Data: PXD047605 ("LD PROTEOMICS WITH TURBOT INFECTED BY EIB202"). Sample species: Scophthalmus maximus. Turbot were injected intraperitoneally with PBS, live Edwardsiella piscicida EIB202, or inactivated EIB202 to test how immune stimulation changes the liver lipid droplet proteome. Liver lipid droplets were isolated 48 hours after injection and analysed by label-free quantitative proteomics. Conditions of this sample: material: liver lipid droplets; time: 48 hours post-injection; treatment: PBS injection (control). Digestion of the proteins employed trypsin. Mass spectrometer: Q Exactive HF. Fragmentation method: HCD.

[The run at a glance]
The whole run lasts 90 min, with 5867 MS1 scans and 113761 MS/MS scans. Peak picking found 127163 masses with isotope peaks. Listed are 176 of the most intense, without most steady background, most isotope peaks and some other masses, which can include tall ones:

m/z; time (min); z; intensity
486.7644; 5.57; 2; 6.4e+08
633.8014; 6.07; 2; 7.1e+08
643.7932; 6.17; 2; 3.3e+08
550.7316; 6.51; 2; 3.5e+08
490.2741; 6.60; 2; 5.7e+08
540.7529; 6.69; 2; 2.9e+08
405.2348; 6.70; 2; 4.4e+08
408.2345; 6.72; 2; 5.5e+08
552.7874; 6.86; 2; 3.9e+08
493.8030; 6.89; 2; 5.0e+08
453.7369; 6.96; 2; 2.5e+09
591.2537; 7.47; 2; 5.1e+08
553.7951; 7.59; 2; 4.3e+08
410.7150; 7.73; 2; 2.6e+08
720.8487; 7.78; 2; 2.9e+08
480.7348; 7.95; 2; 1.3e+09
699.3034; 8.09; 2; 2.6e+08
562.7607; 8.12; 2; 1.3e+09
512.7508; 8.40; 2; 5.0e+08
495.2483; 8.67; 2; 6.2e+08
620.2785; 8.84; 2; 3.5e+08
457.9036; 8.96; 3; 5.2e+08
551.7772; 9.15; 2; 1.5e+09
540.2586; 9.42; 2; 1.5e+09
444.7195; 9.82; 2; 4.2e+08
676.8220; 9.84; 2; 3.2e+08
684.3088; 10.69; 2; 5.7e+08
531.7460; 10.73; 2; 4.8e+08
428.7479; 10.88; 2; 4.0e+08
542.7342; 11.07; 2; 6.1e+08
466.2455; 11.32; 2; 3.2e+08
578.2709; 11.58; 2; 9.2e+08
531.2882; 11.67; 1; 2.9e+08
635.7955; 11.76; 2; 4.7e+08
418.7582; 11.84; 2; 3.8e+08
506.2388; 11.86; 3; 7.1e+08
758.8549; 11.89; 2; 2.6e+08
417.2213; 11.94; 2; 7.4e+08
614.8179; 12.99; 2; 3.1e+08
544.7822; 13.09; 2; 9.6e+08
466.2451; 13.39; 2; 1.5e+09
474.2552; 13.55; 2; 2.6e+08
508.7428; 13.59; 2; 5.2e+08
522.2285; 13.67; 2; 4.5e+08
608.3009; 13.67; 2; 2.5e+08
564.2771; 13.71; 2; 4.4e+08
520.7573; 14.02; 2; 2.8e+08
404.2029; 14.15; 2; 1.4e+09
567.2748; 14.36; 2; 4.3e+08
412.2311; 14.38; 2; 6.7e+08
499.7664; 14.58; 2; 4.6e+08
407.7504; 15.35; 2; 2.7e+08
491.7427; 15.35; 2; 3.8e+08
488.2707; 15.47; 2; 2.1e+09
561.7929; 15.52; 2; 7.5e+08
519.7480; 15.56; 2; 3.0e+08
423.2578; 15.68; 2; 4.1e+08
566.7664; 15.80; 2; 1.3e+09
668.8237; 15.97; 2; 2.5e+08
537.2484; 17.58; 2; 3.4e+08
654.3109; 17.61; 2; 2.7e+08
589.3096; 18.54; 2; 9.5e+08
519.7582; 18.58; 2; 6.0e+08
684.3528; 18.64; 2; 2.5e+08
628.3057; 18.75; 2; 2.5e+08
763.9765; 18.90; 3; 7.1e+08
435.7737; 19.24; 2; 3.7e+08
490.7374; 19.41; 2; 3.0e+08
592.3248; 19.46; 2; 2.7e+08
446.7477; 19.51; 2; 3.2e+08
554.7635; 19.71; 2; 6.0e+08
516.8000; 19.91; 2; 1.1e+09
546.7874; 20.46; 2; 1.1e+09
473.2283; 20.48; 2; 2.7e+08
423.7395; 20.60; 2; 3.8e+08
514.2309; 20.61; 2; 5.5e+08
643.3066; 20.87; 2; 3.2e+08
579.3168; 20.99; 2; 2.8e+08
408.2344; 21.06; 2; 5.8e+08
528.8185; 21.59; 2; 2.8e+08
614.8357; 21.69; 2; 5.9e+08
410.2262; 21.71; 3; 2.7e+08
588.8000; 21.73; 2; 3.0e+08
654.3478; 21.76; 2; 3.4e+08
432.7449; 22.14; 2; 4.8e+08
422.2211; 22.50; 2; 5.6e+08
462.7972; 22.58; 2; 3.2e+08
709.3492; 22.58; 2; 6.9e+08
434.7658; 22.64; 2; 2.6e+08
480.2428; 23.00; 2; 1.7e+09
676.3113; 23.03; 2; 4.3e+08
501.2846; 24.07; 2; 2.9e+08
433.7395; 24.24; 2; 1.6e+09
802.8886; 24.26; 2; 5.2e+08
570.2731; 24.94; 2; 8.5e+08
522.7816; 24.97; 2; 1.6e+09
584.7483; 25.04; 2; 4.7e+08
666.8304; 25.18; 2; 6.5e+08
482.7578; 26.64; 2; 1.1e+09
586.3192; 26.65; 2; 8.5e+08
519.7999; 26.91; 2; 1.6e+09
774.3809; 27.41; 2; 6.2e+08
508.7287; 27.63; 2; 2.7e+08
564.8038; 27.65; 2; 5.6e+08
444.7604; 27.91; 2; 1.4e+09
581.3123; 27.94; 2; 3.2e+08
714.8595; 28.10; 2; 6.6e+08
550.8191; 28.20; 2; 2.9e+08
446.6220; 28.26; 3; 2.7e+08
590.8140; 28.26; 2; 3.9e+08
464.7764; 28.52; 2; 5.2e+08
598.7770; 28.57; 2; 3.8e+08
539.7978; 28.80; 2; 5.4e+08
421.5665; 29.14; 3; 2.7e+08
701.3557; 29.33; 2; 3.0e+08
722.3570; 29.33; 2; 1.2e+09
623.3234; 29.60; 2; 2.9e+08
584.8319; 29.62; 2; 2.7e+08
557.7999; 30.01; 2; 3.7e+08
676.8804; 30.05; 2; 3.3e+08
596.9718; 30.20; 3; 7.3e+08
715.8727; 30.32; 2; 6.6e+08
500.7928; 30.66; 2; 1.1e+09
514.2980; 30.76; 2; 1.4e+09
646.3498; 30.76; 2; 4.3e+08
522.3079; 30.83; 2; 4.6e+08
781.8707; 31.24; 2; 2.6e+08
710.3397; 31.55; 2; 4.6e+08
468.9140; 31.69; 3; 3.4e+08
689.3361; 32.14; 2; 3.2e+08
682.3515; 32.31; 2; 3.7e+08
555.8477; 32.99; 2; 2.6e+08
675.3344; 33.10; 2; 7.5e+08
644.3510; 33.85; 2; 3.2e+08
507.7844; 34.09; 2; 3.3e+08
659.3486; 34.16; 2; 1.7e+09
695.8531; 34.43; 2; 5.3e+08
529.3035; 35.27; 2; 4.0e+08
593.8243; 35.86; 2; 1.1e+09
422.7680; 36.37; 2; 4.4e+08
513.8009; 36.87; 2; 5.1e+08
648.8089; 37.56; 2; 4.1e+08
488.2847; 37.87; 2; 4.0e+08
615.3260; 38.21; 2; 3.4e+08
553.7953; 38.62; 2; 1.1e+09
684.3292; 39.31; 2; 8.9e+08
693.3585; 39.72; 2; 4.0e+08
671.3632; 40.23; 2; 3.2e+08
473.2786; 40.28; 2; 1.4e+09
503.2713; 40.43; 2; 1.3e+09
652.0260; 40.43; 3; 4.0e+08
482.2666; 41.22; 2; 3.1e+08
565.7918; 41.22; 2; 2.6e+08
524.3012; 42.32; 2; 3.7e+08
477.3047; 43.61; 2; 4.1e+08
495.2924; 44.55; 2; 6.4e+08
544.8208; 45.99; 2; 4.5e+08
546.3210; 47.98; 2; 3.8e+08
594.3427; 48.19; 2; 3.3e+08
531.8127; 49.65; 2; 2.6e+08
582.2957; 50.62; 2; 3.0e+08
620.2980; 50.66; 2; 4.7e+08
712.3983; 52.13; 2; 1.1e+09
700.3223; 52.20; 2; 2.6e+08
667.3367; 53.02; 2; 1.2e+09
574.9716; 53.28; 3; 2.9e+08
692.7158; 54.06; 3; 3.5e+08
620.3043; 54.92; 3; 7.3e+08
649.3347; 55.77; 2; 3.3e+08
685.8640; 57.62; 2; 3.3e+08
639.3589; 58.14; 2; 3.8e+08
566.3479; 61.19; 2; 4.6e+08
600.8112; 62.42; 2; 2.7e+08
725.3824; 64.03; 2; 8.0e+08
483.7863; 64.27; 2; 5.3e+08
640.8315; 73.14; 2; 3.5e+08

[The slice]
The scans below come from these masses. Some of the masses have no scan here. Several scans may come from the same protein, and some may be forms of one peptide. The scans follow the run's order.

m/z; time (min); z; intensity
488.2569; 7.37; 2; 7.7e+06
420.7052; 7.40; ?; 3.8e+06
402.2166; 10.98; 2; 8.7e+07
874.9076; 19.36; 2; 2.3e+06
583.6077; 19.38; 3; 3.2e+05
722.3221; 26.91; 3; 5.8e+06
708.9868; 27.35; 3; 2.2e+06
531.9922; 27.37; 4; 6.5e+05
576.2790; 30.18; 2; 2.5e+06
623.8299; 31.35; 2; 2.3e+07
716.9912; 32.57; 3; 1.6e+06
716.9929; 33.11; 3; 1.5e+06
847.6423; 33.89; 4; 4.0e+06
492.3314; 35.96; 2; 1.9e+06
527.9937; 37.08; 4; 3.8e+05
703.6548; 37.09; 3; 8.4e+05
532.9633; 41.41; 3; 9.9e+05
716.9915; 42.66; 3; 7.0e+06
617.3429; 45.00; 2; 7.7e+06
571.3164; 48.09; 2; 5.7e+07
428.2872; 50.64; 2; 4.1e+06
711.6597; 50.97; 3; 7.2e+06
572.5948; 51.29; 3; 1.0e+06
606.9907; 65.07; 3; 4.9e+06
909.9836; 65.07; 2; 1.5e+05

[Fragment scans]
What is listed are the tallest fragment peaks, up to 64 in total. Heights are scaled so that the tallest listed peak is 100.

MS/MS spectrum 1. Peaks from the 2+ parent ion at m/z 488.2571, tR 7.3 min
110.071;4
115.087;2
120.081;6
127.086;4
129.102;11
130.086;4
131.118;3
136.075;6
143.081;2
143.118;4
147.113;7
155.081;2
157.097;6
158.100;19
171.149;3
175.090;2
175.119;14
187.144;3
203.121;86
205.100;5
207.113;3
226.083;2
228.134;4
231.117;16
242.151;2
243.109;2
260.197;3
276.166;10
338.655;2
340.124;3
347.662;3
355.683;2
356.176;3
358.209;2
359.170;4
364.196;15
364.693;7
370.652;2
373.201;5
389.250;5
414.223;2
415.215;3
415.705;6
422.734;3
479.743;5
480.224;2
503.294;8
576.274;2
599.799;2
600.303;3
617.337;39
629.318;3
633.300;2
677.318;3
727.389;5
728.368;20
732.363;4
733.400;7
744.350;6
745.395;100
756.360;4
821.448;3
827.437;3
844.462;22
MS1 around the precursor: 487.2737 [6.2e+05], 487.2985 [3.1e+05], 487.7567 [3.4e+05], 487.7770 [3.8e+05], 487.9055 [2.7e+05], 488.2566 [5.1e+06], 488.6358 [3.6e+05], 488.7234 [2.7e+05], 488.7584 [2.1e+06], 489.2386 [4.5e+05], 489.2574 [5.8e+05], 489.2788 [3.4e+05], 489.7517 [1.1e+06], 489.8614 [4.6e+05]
Proposed peptides:
- MVQNNLTR (99%)
Protein: Pyruvate carboxylase (pcxb, A0A8D3E401)
Interpreted peaks:
  175.119 y1
  203.121 a2
  228.134 int(VQ)
  231.117 b2
  243.109 int(QN)
  276.166 y2
  364.196 y6-H2O^2
  373.201 y6^2
  389.250 y3
  414.223 y7-NH3^2
  422.734 y7^2
  479.743 precursor-NH3^2
  503.294 y4
  617.337 y5
  727.389 y6-H2O
  728.368 y6-NH3
  745.395 y6
  827.437 y7-NH3
  844.462 y7

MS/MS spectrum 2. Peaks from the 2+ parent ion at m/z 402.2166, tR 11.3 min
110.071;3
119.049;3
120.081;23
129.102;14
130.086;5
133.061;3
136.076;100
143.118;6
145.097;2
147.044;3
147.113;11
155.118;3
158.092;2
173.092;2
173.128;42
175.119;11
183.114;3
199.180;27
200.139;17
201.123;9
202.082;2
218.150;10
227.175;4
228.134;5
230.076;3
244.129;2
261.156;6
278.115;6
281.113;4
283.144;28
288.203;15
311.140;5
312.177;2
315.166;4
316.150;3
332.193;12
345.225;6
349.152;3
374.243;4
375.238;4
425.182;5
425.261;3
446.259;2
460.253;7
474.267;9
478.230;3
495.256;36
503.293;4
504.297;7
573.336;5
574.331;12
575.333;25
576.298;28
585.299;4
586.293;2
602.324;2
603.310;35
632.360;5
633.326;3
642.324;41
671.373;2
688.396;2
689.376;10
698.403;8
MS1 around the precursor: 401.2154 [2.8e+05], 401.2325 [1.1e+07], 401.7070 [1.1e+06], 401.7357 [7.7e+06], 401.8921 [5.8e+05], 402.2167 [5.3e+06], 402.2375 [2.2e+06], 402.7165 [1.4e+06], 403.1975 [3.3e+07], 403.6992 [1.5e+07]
Proposed peptides:
- SLEEGLR (80%)
- other (20%)
Protein: Pyruvate carboxylase (pcxb, A0A8D3E401), if the peptide is right
Interpreted peaks:
  158.092 y1-NH3
  173.128 a2
  175.119 y1
  183.114 b2-H2O
  201.123 b2
  288.203 y2
  345.225 y3
  474.267 y4
  585.299 y5-H2O
  603.310 y5

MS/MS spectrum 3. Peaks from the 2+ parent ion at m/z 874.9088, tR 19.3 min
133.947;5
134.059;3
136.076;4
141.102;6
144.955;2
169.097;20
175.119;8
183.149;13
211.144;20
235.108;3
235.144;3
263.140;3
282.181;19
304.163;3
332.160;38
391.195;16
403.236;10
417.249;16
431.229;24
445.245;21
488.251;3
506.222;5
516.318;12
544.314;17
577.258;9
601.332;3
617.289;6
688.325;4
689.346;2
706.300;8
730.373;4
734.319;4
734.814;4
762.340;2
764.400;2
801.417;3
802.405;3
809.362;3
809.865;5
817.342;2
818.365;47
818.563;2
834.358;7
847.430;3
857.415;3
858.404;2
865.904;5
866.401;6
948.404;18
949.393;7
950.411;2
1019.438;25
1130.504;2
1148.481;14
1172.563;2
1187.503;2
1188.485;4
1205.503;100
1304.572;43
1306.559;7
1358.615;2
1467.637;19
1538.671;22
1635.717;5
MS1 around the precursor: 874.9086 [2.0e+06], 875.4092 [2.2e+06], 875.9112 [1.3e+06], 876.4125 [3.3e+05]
Proposed peptides:
- IPAYVGEANQEADSER (99%)
Protein: DnaJ homolog subfamily C member 22 (dnajc22, A0A2U9BZR0)
Interpreted peaks:
  136.076 immonium Y
  141.102 int(PA-CO)
  169.097 int(PA)
  175.119 y1
  183.149 a2
  211.144 b2
  235.108 int(AY)
  235.144 int(YV-CO)
  263.140 int(YV)
  282.181 b3
  304.163 y2
  332.160 int(PAY)
  391.195 y3
  417.249 a4
  431.229 int(PAYV)
  445.245 b4
  488.251 int(PAYVG)
  506.222 y4
  516.318 a5
  544.314 b5
  577.258 y5
  601.332 b6
  617.289 int(PAYVGE)
  706.300 y6
  730.373 b7
  734.319 y13^2
  734.814 y13^2+i
  801.417 b8
  809.362 y15-H2O^2
  809.865 y15-H2O^2+i
  817.342 y7-NH3
  818.365 y15^2
  834.358 y7
  865.904 precursor-H2O^2
  866.401 precursor-NH3^2
  948.404 y8
  1019.438 y9
  1148.481 y10
  1172.563 b11
  1187.503 y11-H2O
  1188.485 y11-NH3
  1205.503 y11
  1304.572 y12
  1358.615 b13
  1467.637 y13
  1538.671 y14
  1635.717 y15

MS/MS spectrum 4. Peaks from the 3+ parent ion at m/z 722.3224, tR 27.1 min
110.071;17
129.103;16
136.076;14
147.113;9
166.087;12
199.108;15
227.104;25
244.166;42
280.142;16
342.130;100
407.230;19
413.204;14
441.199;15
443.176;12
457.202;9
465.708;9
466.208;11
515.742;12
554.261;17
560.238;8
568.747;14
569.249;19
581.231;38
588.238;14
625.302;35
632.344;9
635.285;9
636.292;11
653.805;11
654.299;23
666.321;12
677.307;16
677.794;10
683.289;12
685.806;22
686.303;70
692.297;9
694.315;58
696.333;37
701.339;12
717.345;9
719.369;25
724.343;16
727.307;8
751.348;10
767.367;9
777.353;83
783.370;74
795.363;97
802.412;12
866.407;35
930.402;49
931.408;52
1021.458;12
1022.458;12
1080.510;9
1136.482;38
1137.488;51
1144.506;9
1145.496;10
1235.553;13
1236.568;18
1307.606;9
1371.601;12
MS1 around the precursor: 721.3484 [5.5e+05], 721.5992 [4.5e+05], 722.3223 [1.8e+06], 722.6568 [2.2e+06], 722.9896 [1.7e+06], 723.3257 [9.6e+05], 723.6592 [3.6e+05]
Proposed peptides:
- AAHGDEITPEDVM(ox)SAAM(ox)YPK (99%)
Protein: Pyruvate carboxylase (pcxb, A0A8D3E401)
Interpreted peaks:
  110.071 immonium H
  129.103 y1-H2O
  136.076 immonium Y
  147.113 y1
  199.108 int(TP)
  227.104 int(PE)
  244.166 y2
  280.142 b3
  342.130 int(PED)
  407.230 y3
  441.199 int(PEDV)
  443.176 int(TPED)
  465.708 y8^2
  466.208 y8^2+i
  554.261 y4
  568.747 b11^2
  569.249 b11^2+i
  581.231 b6
  625.302 y5
  632.344 y6-CH4SO
  653.805 y12-CH4SO^2
  666.321 a7
  685.806 y12^2
  694.315 b7
  696.333 y6
  719.369 y7-CH4SO
  767.367 a8
  777.353 b8-H2O
  783.370 y7
  795.363 b8
  866.407 y8-CH4SO
  930.402 y8
  931.408 y8+i
  1021.458 b10
  1022.458 b10+i
  1080.510 y10-CH4SO
  1136.482 b11
  1137.488 b11+i
  1144.506 y10
  1235.553 b12

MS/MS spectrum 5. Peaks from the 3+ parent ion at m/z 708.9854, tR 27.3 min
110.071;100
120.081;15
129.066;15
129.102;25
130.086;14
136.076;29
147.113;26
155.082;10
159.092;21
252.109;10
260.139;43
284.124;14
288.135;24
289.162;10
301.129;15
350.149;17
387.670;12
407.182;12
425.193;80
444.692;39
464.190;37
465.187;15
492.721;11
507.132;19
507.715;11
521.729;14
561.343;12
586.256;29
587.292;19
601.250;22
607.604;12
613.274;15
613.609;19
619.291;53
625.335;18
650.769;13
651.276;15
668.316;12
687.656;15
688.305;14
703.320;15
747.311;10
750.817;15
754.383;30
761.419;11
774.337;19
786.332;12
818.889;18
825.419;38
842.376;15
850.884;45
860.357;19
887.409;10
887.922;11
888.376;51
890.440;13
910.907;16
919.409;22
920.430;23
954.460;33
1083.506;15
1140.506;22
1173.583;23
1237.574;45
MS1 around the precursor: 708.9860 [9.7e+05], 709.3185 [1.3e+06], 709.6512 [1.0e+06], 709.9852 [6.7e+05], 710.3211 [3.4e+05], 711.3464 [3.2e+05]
Proposed peptides:
- TWHPDHNPGEEAEAM(ox)FIK (99%)
Protein: DnaJ homolog subfamily C member 22 (dnajc22, A0A2U9BZR0)
Interpreted peaks:
  110.071 immonium H
  120.081 immonium F
  129.102 y1-H2O
  130.086 y1-NH3
  147.113 y1
  155.082 int(PG)
  159.092 immonium W
  252.109 int(HN)
  260.139 a2
  284.124 int(PGE)
  288.135 b2
  350.149 int(HPD)
  387.670 b6^2
  407.182 b3-H2O
  425.193 b3
  444.692 b7^2
  464.190 int(PDHN)
  521.729 b9^2
  561.343 y5-CH4SO
  586.256 b10^2
  587.292 y11-CH4SO^2
  613.274 y16^3
  613.609 y16^3+i
  619.291 y11^2
  625.335 y5
  650.769 b11^2
  651.276 b11^2+i
  687.656 precursor-CH4SO^3
  703.320 precursor-NH3^3
  750.817 b13^2
  754.383 y6
  761.419 y7-CH4SO
  774.337 b6
  786.332 b14^2
  818.889 y15-CH4SO^2
  825.419 y7
  842.376 y15-NH3^2
  850.884 y15^2
  887.409 y16-CH4SO^2
  888.376 b7
  910.907 y16-NH3^2
  919.409 y16^2
  954.460 y8
  1083.506 y9
  1173.583 y11-CH4SO
  1237.574 y11

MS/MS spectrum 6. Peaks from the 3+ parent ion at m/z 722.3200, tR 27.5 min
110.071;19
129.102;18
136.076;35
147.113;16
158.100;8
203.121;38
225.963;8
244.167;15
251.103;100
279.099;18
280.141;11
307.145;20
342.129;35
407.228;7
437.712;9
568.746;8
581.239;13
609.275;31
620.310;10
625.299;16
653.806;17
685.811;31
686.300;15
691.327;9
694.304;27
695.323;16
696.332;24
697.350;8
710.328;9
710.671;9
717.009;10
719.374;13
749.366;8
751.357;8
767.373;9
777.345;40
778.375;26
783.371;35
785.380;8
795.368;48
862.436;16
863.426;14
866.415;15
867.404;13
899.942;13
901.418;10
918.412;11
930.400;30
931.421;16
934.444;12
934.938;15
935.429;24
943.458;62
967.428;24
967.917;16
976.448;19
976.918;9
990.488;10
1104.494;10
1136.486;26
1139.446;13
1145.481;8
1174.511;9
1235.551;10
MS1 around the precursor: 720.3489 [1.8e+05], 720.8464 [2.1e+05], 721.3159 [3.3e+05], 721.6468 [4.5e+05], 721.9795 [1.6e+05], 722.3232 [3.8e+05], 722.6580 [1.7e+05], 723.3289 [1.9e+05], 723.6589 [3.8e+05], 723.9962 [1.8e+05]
Same precursor as scan 4 and at about the same time. The peaks in common include scan 4's y1, y2, y3, y5, y6, y7, y8 and y12^2.
Proposed peptides:
- AAHGDEITPEDVM(ox)SAAM(ox)YPK (99%)
Protein: Pyruvate carboxylase (pcxb, A0A8D3E401)
Interpreted peaks:
  110.071 immonium H
  129.102 y1-H2O
  136.076 immonium Y
  147.113 y1
  244.167 y2
  280.141 b3
  342.129 int(PED)
  407.228 y3
  437.712 b9-H2O^2
  568.746 b11^2
  581.239 b6
  609.275 b12-H2O^2
  625.299 y5
  653.806 y12-CH4SO^2
  685.811 y12^2
  694.304 b7
  696.332 y6
  719.374 y7-CH4SO
  777.345 b8-H2O
  783.371 y7
  795.368 b8
  930.400 y8
  1136.486 b11
  1235.551 b12
Apparently also in the isolation window: DYSSRPPNQEQLEDVVC(cam)K, charge 3, m/z 722.01; its peaks: b2 279.099, y2 307.145, y5 620.310, y7 862.436, y8 990.488, b10 1174.511

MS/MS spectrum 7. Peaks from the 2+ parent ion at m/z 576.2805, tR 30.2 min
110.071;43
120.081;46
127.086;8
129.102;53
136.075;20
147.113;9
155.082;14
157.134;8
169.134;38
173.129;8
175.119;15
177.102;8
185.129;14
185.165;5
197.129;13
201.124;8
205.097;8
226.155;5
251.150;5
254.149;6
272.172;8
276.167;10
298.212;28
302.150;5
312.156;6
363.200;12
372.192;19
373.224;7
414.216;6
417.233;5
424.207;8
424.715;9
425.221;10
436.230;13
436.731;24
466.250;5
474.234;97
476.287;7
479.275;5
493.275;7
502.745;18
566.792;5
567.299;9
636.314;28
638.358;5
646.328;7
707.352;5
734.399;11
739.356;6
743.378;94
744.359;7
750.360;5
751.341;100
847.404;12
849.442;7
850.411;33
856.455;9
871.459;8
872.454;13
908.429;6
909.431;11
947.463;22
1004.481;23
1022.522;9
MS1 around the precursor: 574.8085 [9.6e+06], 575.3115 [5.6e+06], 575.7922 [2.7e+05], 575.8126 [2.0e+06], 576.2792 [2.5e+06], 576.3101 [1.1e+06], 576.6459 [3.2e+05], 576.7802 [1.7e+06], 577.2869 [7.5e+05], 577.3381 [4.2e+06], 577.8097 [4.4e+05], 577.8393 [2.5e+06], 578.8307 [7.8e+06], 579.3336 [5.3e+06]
Proposed peptides:
- FGPVDC(cam)LSTR (99%)
Protein: Pyruvate carboxylase (pcxb, A0A8D3E401)
Interpreted peaks:
  120.081 immonium F
  127.086 int(GP-CO)
  155.082 int(GP)
  169.134 int(PV-CO)
  173.129 int(LS-CO)
  175.119 y1
  177.102 a2
  197.129 int(PV)
  201.124 int(LS)
  205.097 b2
  254.149 int(GPV)
  276.167 y2
  302.150 b3
  312.156 int(PVD)
  363.200 y3
  474.234 y8^2
  476.287 y4
  502.745 y9^2
  636.314 y5
  751.341 y6
  850.411 y7
  947.463 y8
  1004.481 y9

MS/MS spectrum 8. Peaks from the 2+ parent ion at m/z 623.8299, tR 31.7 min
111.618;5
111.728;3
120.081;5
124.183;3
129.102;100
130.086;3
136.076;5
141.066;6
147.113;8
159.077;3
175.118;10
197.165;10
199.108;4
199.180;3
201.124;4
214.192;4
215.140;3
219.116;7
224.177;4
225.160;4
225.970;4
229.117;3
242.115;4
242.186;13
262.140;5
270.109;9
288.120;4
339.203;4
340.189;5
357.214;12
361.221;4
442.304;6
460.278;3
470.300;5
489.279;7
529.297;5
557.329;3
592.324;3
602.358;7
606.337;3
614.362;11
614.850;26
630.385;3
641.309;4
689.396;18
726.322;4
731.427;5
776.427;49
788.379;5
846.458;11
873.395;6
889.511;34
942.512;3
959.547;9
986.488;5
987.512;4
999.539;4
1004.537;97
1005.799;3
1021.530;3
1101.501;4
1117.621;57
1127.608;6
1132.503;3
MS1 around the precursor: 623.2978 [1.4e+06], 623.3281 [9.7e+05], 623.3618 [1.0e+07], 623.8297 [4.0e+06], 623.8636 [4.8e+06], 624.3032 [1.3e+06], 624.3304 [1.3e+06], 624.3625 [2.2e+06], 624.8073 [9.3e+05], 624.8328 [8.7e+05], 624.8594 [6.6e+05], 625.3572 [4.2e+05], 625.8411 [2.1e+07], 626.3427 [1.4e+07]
Proposed peptides:
- GTELDTGIALEK (90%)
Protein: Pyruvate carboxylase (pcxb, A0A8D3E401)
Interpreted peaks:
  129.102 y1-H2O
  130.086 y1-NH3
  141.066 b2-H2O
  147.113 y1
  159.077 b2
  270.109 b3-H2O
  288.120 b3
  357.214 y7-H2O^2
  460.278 y4
  630.385 y6
  731.427 y7
  846.458 y8
  942.512 y9-NH3
  959.547 y9
Apparently also in the isolation window: KLDLSSLQSVR, charge 2, m/z 623.36; its peaks: y1 175.118, b2 242.186, y3 361.221, b4 470.300, y4 489.279, b5 557.329, y6 689.396, y7 776.427, y8 889.511, y9 1004.537, y10 1117.621

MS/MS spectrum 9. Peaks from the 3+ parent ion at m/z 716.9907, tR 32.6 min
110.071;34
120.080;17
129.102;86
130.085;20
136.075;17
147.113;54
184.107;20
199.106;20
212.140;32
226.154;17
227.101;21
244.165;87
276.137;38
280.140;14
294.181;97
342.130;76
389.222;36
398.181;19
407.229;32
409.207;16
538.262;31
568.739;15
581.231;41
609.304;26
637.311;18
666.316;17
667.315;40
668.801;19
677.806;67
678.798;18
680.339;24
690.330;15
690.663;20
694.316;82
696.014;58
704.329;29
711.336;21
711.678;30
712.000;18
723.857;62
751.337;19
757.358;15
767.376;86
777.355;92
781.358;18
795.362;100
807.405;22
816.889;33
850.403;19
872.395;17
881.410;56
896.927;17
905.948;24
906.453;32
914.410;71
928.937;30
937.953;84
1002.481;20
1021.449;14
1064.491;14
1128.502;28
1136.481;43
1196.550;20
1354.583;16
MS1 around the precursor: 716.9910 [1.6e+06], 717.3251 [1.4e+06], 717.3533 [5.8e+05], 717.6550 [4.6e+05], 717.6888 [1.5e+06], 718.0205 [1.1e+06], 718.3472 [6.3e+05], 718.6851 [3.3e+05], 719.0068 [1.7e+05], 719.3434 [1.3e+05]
Relative to scan 6, this peptide measures about 15.99 Da lighter. Recurring here: scan 6's b6, b7, b8, b11, b11^2, y1, y2 and y3. Moved by the same mass, divided by the ion's charge: scan 6's y5 to 609.304, y6 to 680.339, y7 to 767.376, y8 to 914.410, y12^2 to 677.806.
Proposed peptides:
- AAHGDEITPEDVM(ox)SAAMYPK (99%)
Protein: Pyruvate carboxylase (pcxb, A0A8D3E401)
Interpreted peaks:
  110.071 immonium H
  129.102 y1-H2O
  130.085 y1-NH3
  136.075 immonium Y
  147.113 y1
  199.106 int(TP)
  226.154 y2-H2O
  227.101 int(PE)
  244.165 y2
  280.140 b3
  342.130 int(PED)
  398.181 b8^2
  407.229 y3
  538.262 y4
  568.739 b11^2
  581.231 b6
  609.304 y5
  666.316 a7
  668.801 y12-H2O^2
  677.806 y12^2
  680.339 y6
  694.316 b7
  767.376 y7
  777.355 b8-H2O
  795.362 b8
  914.410 y8
  1021.449 b10
  1128.502 y10
  1136.481 b11
  1354.583 y12

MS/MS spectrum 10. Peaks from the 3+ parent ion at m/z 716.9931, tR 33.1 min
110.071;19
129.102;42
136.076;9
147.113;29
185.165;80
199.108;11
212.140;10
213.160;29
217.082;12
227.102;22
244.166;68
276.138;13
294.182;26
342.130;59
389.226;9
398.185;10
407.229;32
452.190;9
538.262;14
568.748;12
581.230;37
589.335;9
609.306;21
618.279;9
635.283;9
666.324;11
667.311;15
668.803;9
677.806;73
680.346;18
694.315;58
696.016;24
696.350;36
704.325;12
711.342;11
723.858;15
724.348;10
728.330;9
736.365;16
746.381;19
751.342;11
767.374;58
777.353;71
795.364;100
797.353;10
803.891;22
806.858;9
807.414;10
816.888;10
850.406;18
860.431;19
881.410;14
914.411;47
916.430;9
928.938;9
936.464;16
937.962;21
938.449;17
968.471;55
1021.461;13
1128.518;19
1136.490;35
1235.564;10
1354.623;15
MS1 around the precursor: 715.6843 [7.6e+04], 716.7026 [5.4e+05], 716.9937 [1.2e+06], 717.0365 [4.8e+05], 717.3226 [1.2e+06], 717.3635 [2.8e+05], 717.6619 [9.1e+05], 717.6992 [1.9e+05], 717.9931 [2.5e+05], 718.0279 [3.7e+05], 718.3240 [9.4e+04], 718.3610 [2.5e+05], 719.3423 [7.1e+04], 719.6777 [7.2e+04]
The same precursor as scan 9 and at about the same time. Recurring here: scan 9's y3, y4, y5, y6, y7, y8, y10 and y12^2.
Proposed peptides:
- AAHGDEITPEDVM(ox)SAAMYPK (99%)
Protein: Pyruvate carboxylase (pcxb, A0A8D3E401)
Interpreted peaks:
  110.071 immonium H
  129.102 y1-H2O
  136.076 immonium Y
  147.113 y1
  199.108 int(TP)
  227.102 int(PE)
  244.166 y2
  342.130 int(PED)
  398.185 b8^2
  407.229 y3
  452.190 b5
  538.262 y4
  568.748 b11^2
  581.230 b6
  609.306 y5
  618.279 b12^2
  666.324 a7
  668.803 y12-H2O^2
  677.806 y12^2
  680.346 y6
  694.315 b7
  728.330 y13^2
  767.374 y7
  777.353 b8-H2O
  795.364 b8
  797.353 b16-H2O^2
  914.411 y8
  1021.461 b10
  1128.518 y10
  1136.490 b11
  1235.564 b12

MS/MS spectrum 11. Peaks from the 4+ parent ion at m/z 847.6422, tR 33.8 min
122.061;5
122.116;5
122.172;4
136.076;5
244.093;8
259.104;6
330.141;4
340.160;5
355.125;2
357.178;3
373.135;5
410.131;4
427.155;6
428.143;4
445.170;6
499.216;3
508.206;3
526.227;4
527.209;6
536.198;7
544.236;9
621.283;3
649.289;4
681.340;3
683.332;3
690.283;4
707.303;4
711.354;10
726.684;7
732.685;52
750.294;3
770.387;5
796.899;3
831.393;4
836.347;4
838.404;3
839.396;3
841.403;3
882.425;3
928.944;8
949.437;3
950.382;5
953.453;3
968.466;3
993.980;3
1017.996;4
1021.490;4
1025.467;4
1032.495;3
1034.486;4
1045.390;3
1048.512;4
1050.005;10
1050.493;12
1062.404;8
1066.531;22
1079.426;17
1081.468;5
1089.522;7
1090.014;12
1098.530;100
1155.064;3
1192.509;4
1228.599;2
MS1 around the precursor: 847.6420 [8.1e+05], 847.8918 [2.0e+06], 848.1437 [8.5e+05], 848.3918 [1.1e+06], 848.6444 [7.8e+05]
Proposed peptides:
- SGNADVYENEIPGGQYTNLHFQAHSM(ox)GLGHK (99%)
Protein: Pyruvate carboxylase (pcxb, A0A8D3E401)
Interpreted peaks:
  136.076 immonium Y
  244.093 int(EN)
  259.104 b3
  330.141 b4
  340.160 int(PGGQ)
  355.125 int(ENE-H2O)
  357.178 int(NEI)
  373.135 int(ENE)
  427.155 b5-H2O
  428.143 b5-NH3
  445.170 b5
  526.227 b6-H2O
  527.209 b6-NH3
  536.198 int(YENE)
  544.236 b6
  681.340 y18^3
  683.332 y12^2
  690.283 b7-NH3
  707.303 b7
  732.685 y20^3
  770.387 y21^3
  796.899 y14^2
  836.347 b8
  838.404 y15-H2O^2
  882.425 y8
  928.944 y16^2
  950.382 b9
  953.453 y9
  1017.996 y19-CH4SO^2
  1021.490 y18^2
  1050.005 y19^2
  1062.404 b10-NH3
  1066.531 y20-CH4SO^2
  1079.426 b10
  1089.522 y20-H2O^2
  1090.014 y20-NH3^2
  1098.530 y20^2
  1155.064 y21^2
  1192.509 b11
  1228.599 y11

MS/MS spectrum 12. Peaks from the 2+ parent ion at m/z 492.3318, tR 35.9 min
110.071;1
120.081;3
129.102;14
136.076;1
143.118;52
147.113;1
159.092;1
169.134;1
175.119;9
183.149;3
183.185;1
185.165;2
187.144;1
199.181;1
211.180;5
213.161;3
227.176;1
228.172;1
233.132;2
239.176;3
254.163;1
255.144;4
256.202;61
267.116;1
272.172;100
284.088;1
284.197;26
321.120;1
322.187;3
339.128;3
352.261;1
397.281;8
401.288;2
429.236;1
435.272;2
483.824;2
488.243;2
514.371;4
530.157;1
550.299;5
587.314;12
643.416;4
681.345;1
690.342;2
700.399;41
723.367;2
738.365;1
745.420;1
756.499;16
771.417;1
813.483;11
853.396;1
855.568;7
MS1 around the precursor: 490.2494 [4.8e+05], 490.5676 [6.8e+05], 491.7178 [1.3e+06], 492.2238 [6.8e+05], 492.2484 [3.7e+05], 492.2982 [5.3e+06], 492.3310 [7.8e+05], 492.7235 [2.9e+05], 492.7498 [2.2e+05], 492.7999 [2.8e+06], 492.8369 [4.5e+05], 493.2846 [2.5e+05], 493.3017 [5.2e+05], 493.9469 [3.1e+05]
Proposed peptides:
- KVLEILLR (90%)
Protein: DnaJ homolog subfamily C member 22 (dnajc22, A0A2U9BZR0)
Interpreted peaks:
  175.119 y1
  228.172 b2
  401.288 y3
  483.824 precursor-NH3^2
  514.371 y4
  643.416 y5
  756.499 y6
  855.568 y7

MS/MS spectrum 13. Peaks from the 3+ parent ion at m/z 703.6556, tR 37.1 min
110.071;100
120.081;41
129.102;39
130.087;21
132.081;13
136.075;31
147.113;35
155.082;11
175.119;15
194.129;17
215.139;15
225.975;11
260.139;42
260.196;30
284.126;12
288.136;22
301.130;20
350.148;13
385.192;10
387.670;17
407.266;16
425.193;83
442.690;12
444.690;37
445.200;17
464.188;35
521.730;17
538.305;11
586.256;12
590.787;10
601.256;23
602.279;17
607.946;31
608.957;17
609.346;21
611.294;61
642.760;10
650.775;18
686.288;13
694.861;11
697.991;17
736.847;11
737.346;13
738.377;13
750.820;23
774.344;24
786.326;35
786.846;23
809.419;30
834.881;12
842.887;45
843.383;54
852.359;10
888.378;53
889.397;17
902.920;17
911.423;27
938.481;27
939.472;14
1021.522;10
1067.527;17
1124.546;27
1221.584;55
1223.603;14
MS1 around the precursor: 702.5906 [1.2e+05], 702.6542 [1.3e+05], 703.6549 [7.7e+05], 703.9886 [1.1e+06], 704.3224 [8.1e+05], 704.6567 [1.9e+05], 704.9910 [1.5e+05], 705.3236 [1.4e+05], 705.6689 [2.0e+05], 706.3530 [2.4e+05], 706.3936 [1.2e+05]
Against scan 5, the neutral mass is about 15.99 Da lighter. Recurring here: that scan's b7, b7^2, b9^2, b10^2, b11^2, b13^2, b14^2 and y1. Moved by the same mass: that scan's y5 to 609.346, y6 to 738.377, y7 to 809.419, y8 to 938.481, y9 to 1067.527.
Proposed peptides:
- TWHPDHNPGEEAEAMFIK (99%)
Protein: DnaJ homolog subfamily C member 22 (dnajc22, A0A2U9BZR0)
Interpreted peaks:
  110.071 immonium H
  120.081 immonium F
  129.102 y1-H2O
  130.087 y1-NH3
  147.113 y1
  155.082 int(PG)
  260.139 a2
  260.196 y2
  284.126 int(PGE)
  288.136 b2
  350.148 int(HPD)
  387.670 b6^2
  407.266 y3
  425.193 b3
  444.690 b7^2
  464.188 int(PDHN)
  521.730 b9^2
  538.305 y4
  586.256 b10^2
  602.279 y11-H2O^2
  607.946 y16^3
  609.346 y5
  611.294 y11^2
  650.775 b11^2
  686.288 b12^2
  697.991 precursor-NH3^3
  736.847 y13^2
  737.346 y13^2+i
  738.377 y6
  750.820 b13^2
  774.344 b6
  786.326 b14^2
  809.419 y7
  842.887 y15^2
  843.383 y15^2+i
  888.378 b7
  911.423 y16^2
  938.481 y8
  1067.527 y9
  1124.546 y10
  1221.584 y11

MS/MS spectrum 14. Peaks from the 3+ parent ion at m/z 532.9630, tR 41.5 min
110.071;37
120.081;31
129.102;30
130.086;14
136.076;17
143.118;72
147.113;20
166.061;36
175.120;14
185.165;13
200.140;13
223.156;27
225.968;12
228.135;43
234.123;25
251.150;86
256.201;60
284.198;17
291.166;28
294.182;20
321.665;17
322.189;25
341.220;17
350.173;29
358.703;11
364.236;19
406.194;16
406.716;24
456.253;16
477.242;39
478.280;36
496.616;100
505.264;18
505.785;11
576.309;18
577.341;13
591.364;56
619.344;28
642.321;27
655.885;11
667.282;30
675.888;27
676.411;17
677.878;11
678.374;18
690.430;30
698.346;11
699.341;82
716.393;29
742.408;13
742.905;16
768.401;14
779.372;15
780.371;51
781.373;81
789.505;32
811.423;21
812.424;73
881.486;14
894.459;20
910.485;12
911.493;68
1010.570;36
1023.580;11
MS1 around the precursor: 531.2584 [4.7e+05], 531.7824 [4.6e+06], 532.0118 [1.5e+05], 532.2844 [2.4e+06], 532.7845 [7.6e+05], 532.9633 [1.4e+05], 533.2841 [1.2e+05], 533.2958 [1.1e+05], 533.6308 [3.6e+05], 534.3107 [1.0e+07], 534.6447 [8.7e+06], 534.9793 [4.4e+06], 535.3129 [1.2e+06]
Proposed peptides:
- IEGRPGASLPPLDFK (90%)
Protein: Pyruvate carboxylase (pcxb, A0A8D3E401)
Interpreted peaks:
  120.081 immonium F
  129.102 y1-H2O
  130.086 y1-NH3
  147.113 y1
  294.182 y2
  358.703 y6^2
  456.253 b4
  505.264 y4-NH3
  619.344 y5
  677.878 y13^2
  716.393 y6
  768.401 b8
  881.486 b9

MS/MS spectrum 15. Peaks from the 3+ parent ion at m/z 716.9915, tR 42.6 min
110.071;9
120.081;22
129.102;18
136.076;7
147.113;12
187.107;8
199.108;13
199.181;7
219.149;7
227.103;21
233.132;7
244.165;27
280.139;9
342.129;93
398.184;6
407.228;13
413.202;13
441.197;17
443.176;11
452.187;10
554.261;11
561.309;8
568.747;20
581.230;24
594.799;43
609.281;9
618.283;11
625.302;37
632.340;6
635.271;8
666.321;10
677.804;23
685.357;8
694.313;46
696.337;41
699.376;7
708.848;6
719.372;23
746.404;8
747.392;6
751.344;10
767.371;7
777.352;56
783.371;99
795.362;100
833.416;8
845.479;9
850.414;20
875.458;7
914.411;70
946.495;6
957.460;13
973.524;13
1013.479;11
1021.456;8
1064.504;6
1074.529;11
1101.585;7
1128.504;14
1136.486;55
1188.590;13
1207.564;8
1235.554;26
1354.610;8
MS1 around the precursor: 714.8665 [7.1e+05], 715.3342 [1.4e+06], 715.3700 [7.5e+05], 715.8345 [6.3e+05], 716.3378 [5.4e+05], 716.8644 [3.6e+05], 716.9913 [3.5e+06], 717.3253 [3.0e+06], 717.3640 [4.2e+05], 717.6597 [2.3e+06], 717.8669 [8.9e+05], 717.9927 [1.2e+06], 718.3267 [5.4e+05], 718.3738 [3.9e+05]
Same precursor as scan 9, but 10 min later. A modification may sit on another residue here, which would move the fragments between the two sites. Recurring here: that scan's b11^2, y1, y2, y3, y8, y10, y12 and y12^2.
Proposed peptides:
- AAHGDEITPEDVMSAAM(ox)YPK (99%)
Protein: Pyruvate carboxylase (pcxb, A0A8D3E401)
Interpreted peaks:
  110.071 immonium H
  129.102 y1-H2O
  136.076 immonium Y
  147.113 y1
  199.108 int(TP)
  227.103 int(PE)
  244.165 y2
  280.139 b3
  342.129 int(PED)
  398.184 b8^2
  407.228 y3
  441.197 int(PEDV)
  443.176 int(TPED)
  452.187 b5
  554.261 y4
  568.747 b11^2
  581.230 b6
  609.281 b12-H2O^2
  618.283 b12^2
  625.302 y5
  632.340 y6-CH4SO
  666.321 a7
  677.804 y12^2
  694.313 b7
  696.337 y6
  719.372 y7-CH4SO
  767.371 a8
  777.352 b8-H2O
  783.371 y7
  795.362 b8
  850.414 y8-CH4SO
  914.411 y8
  1013.479 y9
  1021.456 b10
  1064.504 y10-CH4SO
  1128.504 y10
  1136.486 b11
  1207.564 a12
  1235.554 b12
  1354.610 y12

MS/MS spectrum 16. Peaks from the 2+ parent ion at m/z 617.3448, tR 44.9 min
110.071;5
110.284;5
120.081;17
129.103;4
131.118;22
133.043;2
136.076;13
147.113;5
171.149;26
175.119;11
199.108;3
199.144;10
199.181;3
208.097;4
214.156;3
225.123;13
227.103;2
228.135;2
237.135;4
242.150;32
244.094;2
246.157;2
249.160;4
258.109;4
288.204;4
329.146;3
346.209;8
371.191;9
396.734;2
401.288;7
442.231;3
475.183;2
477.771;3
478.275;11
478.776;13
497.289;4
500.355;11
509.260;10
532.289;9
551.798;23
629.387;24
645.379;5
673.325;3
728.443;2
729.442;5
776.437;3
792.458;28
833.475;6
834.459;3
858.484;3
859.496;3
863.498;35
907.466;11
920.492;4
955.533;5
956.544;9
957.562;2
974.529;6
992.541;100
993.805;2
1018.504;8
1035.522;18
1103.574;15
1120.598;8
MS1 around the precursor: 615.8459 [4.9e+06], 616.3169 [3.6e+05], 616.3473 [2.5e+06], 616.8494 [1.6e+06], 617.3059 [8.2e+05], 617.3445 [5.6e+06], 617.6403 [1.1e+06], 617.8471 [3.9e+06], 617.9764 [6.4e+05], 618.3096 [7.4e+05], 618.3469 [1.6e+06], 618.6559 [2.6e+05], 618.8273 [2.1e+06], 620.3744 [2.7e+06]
Proposed peptides:
- IQEAYEVLLR (99%)
Protein: DnaJ homolog subfamily C member 22 (dnajc22, A0A2U9BZR0)
Interpreted peaks:
  136.076 immonium Y
  175.119 y1
  214.156 a2
  225.123 b2-NH3
  242.150 b2
  258.109 int(QE)
  288.204 y2
  329.146 int(QEA)
  371.191 b3
  396.734 y6^2
  401.288 y3
  442.231 b4
  500.355 y4
  551.798 y9-H2O^2
  792.458 y6
  863.498 y7
  974.529 y8-H2O
  992.541 y8
  1103.574 y9-NH3
  1120.598 y9
Apparently also in the isolation window: HVFITGC(cam)DSGFGNLVAR, charge 3, m/z 617.30; its peaks: b2 237.135, y2 246.157, b4 497.289, y7 776.437, y9 920.492, y10 1035.522

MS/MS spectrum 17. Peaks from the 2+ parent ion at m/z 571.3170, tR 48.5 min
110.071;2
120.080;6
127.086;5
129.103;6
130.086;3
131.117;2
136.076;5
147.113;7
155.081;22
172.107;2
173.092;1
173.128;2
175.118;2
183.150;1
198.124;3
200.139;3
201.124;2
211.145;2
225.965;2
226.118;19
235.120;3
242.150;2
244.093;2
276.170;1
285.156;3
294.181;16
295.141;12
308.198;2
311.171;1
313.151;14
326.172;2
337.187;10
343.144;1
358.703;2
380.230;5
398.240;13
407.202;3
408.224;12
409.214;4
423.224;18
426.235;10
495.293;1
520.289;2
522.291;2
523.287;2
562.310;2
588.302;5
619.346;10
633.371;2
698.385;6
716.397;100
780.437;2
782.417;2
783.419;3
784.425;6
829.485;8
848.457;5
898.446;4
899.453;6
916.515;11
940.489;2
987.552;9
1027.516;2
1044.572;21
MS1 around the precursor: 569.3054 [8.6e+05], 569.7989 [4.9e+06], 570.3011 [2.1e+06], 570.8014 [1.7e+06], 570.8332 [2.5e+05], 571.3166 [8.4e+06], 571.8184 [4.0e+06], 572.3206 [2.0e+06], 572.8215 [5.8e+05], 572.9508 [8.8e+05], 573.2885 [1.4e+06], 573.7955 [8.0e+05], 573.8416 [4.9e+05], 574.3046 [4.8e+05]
Relative to scan 14, this peptide measures about 455.25 Da lighter. Recurring here: scan 14's y1, y2, y5, y6 and y6^2. Shifted by that mass: scan 14's b8 to 313.151 (b4 here), b9 to 426.235 (b5 here).
Proposed peptides:
- PGASLPPLDFK (99%)
Protein: Pyruvate carboxylase (pcxb, A0A8D3E401)
Interpreted peaks:
  120.080 immonium F
  127.086 a2
  129.103 y1-H2O
  130.086 y1-NH3
  147.113 y1
  155.081 b2
  173.128 int(SL-CO)
  183.150 int(LP-CO)
  198.124 a3
  201.124 int(SL)
  211.145 int(LP)
  226.118 b3
  276.170 y2-H2O
  285.156 a4
  294.181 y2
  295.141 b4-H2O
  308.198 int(LPP)
  313.151 b4
  326.172 int(PLD)
  358.703 y6^2
  398.240 a5
  408.224 b5-H2O
  423.224 int(PPLD)
  426.235 b5
  495.293 a6
  522.291 y4
  523.287 b6
  562.310 precursor-H2O^2
  619.346 y5
  698.385 y6-H2O
  716.397 y6
  829.485 y7
  848.457 b9
  916.515 y8
  987.552 y9
  1044.572 y10

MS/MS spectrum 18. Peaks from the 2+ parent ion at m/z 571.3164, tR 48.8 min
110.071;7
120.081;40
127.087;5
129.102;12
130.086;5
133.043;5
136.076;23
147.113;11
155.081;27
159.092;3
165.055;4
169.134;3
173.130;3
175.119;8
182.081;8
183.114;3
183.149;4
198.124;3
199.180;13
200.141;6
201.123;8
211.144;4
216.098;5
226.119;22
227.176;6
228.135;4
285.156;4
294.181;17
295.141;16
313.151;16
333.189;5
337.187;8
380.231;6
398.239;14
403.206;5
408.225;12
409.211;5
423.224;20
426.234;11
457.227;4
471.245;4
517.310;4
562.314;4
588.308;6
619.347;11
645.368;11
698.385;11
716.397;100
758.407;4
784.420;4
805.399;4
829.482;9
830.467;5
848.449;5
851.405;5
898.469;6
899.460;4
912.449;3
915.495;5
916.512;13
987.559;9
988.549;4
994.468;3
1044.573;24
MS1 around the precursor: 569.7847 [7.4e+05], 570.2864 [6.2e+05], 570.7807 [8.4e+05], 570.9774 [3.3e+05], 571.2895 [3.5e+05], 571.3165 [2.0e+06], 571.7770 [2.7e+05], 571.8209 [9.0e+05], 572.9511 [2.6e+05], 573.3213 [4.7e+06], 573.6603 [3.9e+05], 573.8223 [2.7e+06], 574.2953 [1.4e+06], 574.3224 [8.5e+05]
The same precursor as scan 17 and at about the same time. Shared peaks include that scan's y1, y2, y5, y6, y7, y8, y9 and y10.
Proposed peptides:
- PGASLPPLDFK (99%)
Protein: Pyruvate carboxylase (pcxb, A0A8D3E401)
Interpreted peaks:
  120.081 immonium F
  127.087 a2
  129.102 y1-H2O
  130.086 y1-NH3
  147.113 y1
  155.081 b2
  173.130 int(SL-CO)
  183.114 int(SL-H2O)
  183.149 int(LP-CO)
  198.124 a3
  201.123 int(SL)
  211.144 int(LP)
  216.098 int(GAS)
  226.119 b3
  285.156 a4
  294.181 y2
  295.141 b4-H2O
  313.151 b4
  398.239 a5
  408.225 b5-H2O
  409.211 y3
  423.224 int(PPLD)
  426.234 b5
  562.314 precursor-H2O^2
  619.347 y5
  698.385 y6-H2O
  716.397 y6
  829.482 y7
  848.449 b9
  916.512 y8
  987.559 y9
  1044.573 y10

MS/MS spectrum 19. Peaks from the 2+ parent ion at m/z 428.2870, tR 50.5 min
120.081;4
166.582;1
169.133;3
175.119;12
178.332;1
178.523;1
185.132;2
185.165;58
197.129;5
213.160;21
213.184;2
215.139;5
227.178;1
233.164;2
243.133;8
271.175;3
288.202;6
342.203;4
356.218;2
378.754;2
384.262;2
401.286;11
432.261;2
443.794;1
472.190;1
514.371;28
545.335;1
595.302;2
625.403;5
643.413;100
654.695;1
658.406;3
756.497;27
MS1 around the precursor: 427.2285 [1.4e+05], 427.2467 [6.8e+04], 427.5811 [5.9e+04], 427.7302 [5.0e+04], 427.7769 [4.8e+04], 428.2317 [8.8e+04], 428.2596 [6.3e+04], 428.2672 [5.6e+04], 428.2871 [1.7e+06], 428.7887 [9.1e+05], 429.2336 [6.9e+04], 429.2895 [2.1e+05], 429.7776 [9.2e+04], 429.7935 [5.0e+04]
Against scan 12, the neutral mass is about 128.09 Da lighter. Recurring here: that scan's y1, y3, y4, y5 and y6.
Proposed peptides:
- VLEILLR (95%)
Protein: DnaJ homolog subfamily C member 22 (dnajc22, A0A2U9BZR0)
Interpreted peaks:
  175.119 y1
  185.165 a2
  213.160 b2
  215.139 int(LE-CO)
  227.178 int(IL)
  243.133 int(LE)
  271.175 y2-NH3
  288.202 y2
  342.203 b3
  356.218 int(LEI)
  378.754 y6^2
  384.262 y3-NH3
  401.286 y3
  514.371 y4
  625.403 y5-H2O
  643.413 y5
  756.497 y6

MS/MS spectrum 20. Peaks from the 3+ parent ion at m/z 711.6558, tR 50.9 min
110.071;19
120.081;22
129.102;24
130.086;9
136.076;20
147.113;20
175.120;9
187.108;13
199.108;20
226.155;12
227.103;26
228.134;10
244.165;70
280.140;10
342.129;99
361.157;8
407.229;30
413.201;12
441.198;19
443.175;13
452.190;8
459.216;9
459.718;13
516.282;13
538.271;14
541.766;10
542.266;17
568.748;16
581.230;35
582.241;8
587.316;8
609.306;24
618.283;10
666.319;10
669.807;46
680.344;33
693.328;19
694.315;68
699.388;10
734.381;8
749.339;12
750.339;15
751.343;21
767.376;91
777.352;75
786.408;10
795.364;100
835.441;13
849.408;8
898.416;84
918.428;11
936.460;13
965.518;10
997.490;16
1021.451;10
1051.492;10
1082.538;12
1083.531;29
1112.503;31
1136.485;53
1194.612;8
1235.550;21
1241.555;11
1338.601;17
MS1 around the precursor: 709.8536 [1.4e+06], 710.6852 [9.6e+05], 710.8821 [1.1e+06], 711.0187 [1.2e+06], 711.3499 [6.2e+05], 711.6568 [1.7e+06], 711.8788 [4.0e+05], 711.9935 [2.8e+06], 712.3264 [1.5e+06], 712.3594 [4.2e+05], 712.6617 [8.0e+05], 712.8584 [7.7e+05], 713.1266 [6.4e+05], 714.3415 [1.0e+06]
Relative to scan 9, this peptide measures about 16.00 Da lighter. Recurring here: that scan's b11^2, y1, y2, y3, y4, y5, y6 and y7. Shifted by that mass, divided by the ion's charge: that scan's y8 to 898.416, y10 to 1112.503, y12 to 1338.601, y12^2 to 669.807.
Proposed peptides:
- AAHGDEITPEDVMSAAMYPK (99%)
Protein: Pyruvate carboxylase (pcxb, A0A8D3E401)
Interpreted peaks:
  110.071 immonium H
  129.102 y1-H2O
  130.086 y1-NH3
  136.076 immonium Y
  147.113 y1
  199.108 int(TP)
  226.155 y2-H2O
  227.103 int(PE)
  244.165 y2
  280.140 b3
  342.129 int(PED)
  361.157 int(MSAA)
  407.229 y3
  441.198 y8-NH3^2
  443.175 int(TPED)
  452.190 b5
  538.271 y4
  568.748 b11^2
  581.230 b6
  609.306 y5
  618.283 b12^2
  666.319 a7
  669.807 y12^2
  680.344 y6
  694.315 b7
  767.376 y7
  777.352 b8-H2O
  795.364 b8
  898.416 y8
  997.490 y9
  1021.451 b10
  1112.503 y10
  1136.485 b11
  1235.550 b12
  1241.555 y11
  1338.601 y12

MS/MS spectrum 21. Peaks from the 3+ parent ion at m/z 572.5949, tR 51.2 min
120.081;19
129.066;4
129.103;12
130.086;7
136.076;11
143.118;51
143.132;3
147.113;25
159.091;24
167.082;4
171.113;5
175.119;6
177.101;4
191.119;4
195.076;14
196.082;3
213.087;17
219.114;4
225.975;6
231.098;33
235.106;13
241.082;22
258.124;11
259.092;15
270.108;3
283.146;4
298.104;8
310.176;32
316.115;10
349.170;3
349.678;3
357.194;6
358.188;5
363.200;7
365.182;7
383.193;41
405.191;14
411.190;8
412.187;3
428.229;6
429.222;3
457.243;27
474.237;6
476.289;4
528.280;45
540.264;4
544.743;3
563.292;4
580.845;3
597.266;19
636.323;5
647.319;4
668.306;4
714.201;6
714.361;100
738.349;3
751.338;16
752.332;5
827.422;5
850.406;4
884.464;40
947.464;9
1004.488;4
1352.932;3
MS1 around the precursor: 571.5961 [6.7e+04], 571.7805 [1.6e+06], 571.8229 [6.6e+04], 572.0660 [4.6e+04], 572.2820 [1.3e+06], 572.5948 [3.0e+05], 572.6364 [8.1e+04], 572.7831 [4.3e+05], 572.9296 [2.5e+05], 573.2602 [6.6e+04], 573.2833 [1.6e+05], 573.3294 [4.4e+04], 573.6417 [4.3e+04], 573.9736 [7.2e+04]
Relative to scan 7, the neutral mass is about 564.22 Da heavier. Shared peaks include scan 7's y3, y4, y5, y6, y7, y8, y8^2 and y9.
Proposed peptides:
- DFTSNFGPVDC(cam)LSTR (90%)
Protein: Pyruvate carboxylase (pcxb, A0A8D3E401)
Interpreted peaks:
  120.081 immonium F
  175.119 y1
  235.106 a2
  363.200 y3
  474.237 y8^2
  476.289 y4
  636.323 y5
  668.306 y12-NH3^2
  751.338 y6
  850.406 y7
  947.464 y8
  1004.488 y9
Apparently also in the isolation window: EEGIWAFYK, charge 2, m/z 571.78; its peaks: y1 147.113, b2 259.092, y2 310.176, b3 316.115, y3 457.243, y4 528.280, y5 714.361, y7 884.464

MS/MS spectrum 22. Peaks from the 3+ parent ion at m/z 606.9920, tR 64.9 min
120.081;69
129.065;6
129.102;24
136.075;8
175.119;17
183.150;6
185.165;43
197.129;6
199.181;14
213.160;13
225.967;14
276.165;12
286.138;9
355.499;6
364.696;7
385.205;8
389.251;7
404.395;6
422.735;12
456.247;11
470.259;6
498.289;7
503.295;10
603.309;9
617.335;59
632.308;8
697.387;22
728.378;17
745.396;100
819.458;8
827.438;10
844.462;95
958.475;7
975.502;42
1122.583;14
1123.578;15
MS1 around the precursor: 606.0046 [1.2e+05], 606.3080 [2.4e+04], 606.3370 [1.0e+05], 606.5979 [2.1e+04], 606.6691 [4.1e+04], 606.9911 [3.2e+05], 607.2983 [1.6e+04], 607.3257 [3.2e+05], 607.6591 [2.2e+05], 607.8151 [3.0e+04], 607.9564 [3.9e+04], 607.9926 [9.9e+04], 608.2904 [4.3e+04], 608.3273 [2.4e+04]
Relative to scan 1, this peptide measures about 843.45 Da heavier. Recurring here: scan 1's y1, y2, y3, y4, y5, y6 and y7^2.
Proposed peptides:
- IVGDLAQFMVQNNLTR (99%)
Protein: Pyruvate carboxylase (pcxb, A0A8D3E401)
Interpreted peaks:
  120.081 immonium F
  175.119 y1
  185.165 a2
  213.160 b2
  276.165 y2
  286.138 int(GDL)
  385.205 b4
  389.251 y3
  422.735 y7^2
  498.289 b5
  503.295 y4
  617.335 y5
  697.387 b7
  728.378 y6-NH3
  745.396 y6
  827.438 b8-NH3
  844.462 b8
  958.475 b9-NH3
  975.502 b9
  1122.583 y9
  1123.578 y9+i

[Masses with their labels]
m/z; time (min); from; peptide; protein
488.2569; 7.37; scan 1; MVQNNLTR; pcxb
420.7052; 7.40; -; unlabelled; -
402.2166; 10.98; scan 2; SLEEGLR (uncertain); pcxb, if the peptide is right
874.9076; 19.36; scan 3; IPAYVGEANQEADSER; dnajc22
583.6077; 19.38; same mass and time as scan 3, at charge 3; IPAYVGEANQEADSER; dnajc22
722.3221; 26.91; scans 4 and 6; AAHGDEITPEDVM(ox)SAAM(ox)YPK; pcxb
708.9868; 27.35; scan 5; TWHPDHNPGEEAEAM(ox)FIK; dnajc22
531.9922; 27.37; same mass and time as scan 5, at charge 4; TWHPDHNPGEEAEAM(ox)FIK; dnajc22
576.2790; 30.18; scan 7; FGPVDC(cam)LSTR; pcxb
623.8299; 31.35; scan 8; GTELDTGIALEK; pcxb
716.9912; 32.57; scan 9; AAHGDEITPEDVM(ox)SAAMYPK; pcxb
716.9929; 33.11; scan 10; AAHGDEITPEDVM(ox)SAAMYPK; pcxb
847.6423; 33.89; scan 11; SGNADVYENEIPGGQYTNLHFQAHSM(ox)GLGHK; pcxb
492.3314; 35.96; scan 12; KVLEILLR; dnajc22
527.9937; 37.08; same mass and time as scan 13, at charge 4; TWHPDHNPGEEAEAMFIK; dnajc22
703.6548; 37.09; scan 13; TWHPDHNPGEEAEAMFIK; dnajc22
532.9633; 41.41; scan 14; IEGRPGASLPPLDFK; pcxb
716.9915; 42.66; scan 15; AAHGDEITPEDVMSAAM(ox)YPK; pcxb
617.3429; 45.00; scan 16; IQEAYEVLLR; dnajc22
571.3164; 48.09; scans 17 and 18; PGASLPPLDFK; pcxb
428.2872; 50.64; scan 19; VLEILLR; dnajc22
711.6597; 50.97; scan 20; AAHGDEITPEDVMSAAMYPK; pcxb
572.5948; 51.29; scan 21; DFTSNFGPVDC(cam)LSTR; pcxb
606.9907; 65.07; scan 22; IVGDLAQFMVQNNLTR; pcxb
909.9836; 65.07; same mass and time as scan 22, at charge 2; IVGDLAQFMVQNNLTR; pcxb

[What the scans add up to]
- Scans 1, 4, 6, 7, 8, 9, 10, 11, 14, 15, 17, 18, 20, 21 and 22: 9 peptides of Pyruvate carboxylase (pcxb, A0A8D3E401). These scans cover residues 830-841, 867-897, 924-939, 985-999, 1007-1026 and 1033-1047 of its 1190 residues. Scan 2 may belong here too.
- Scans 3, 5, 12, 13, 16 and 19: 5 peptides of DnaJ homolog subfamily C member 22 (dnajc22, A0A2U9BZR0). These scans cover residues 52-67, 263-270 and 304-331 of its 338 residues.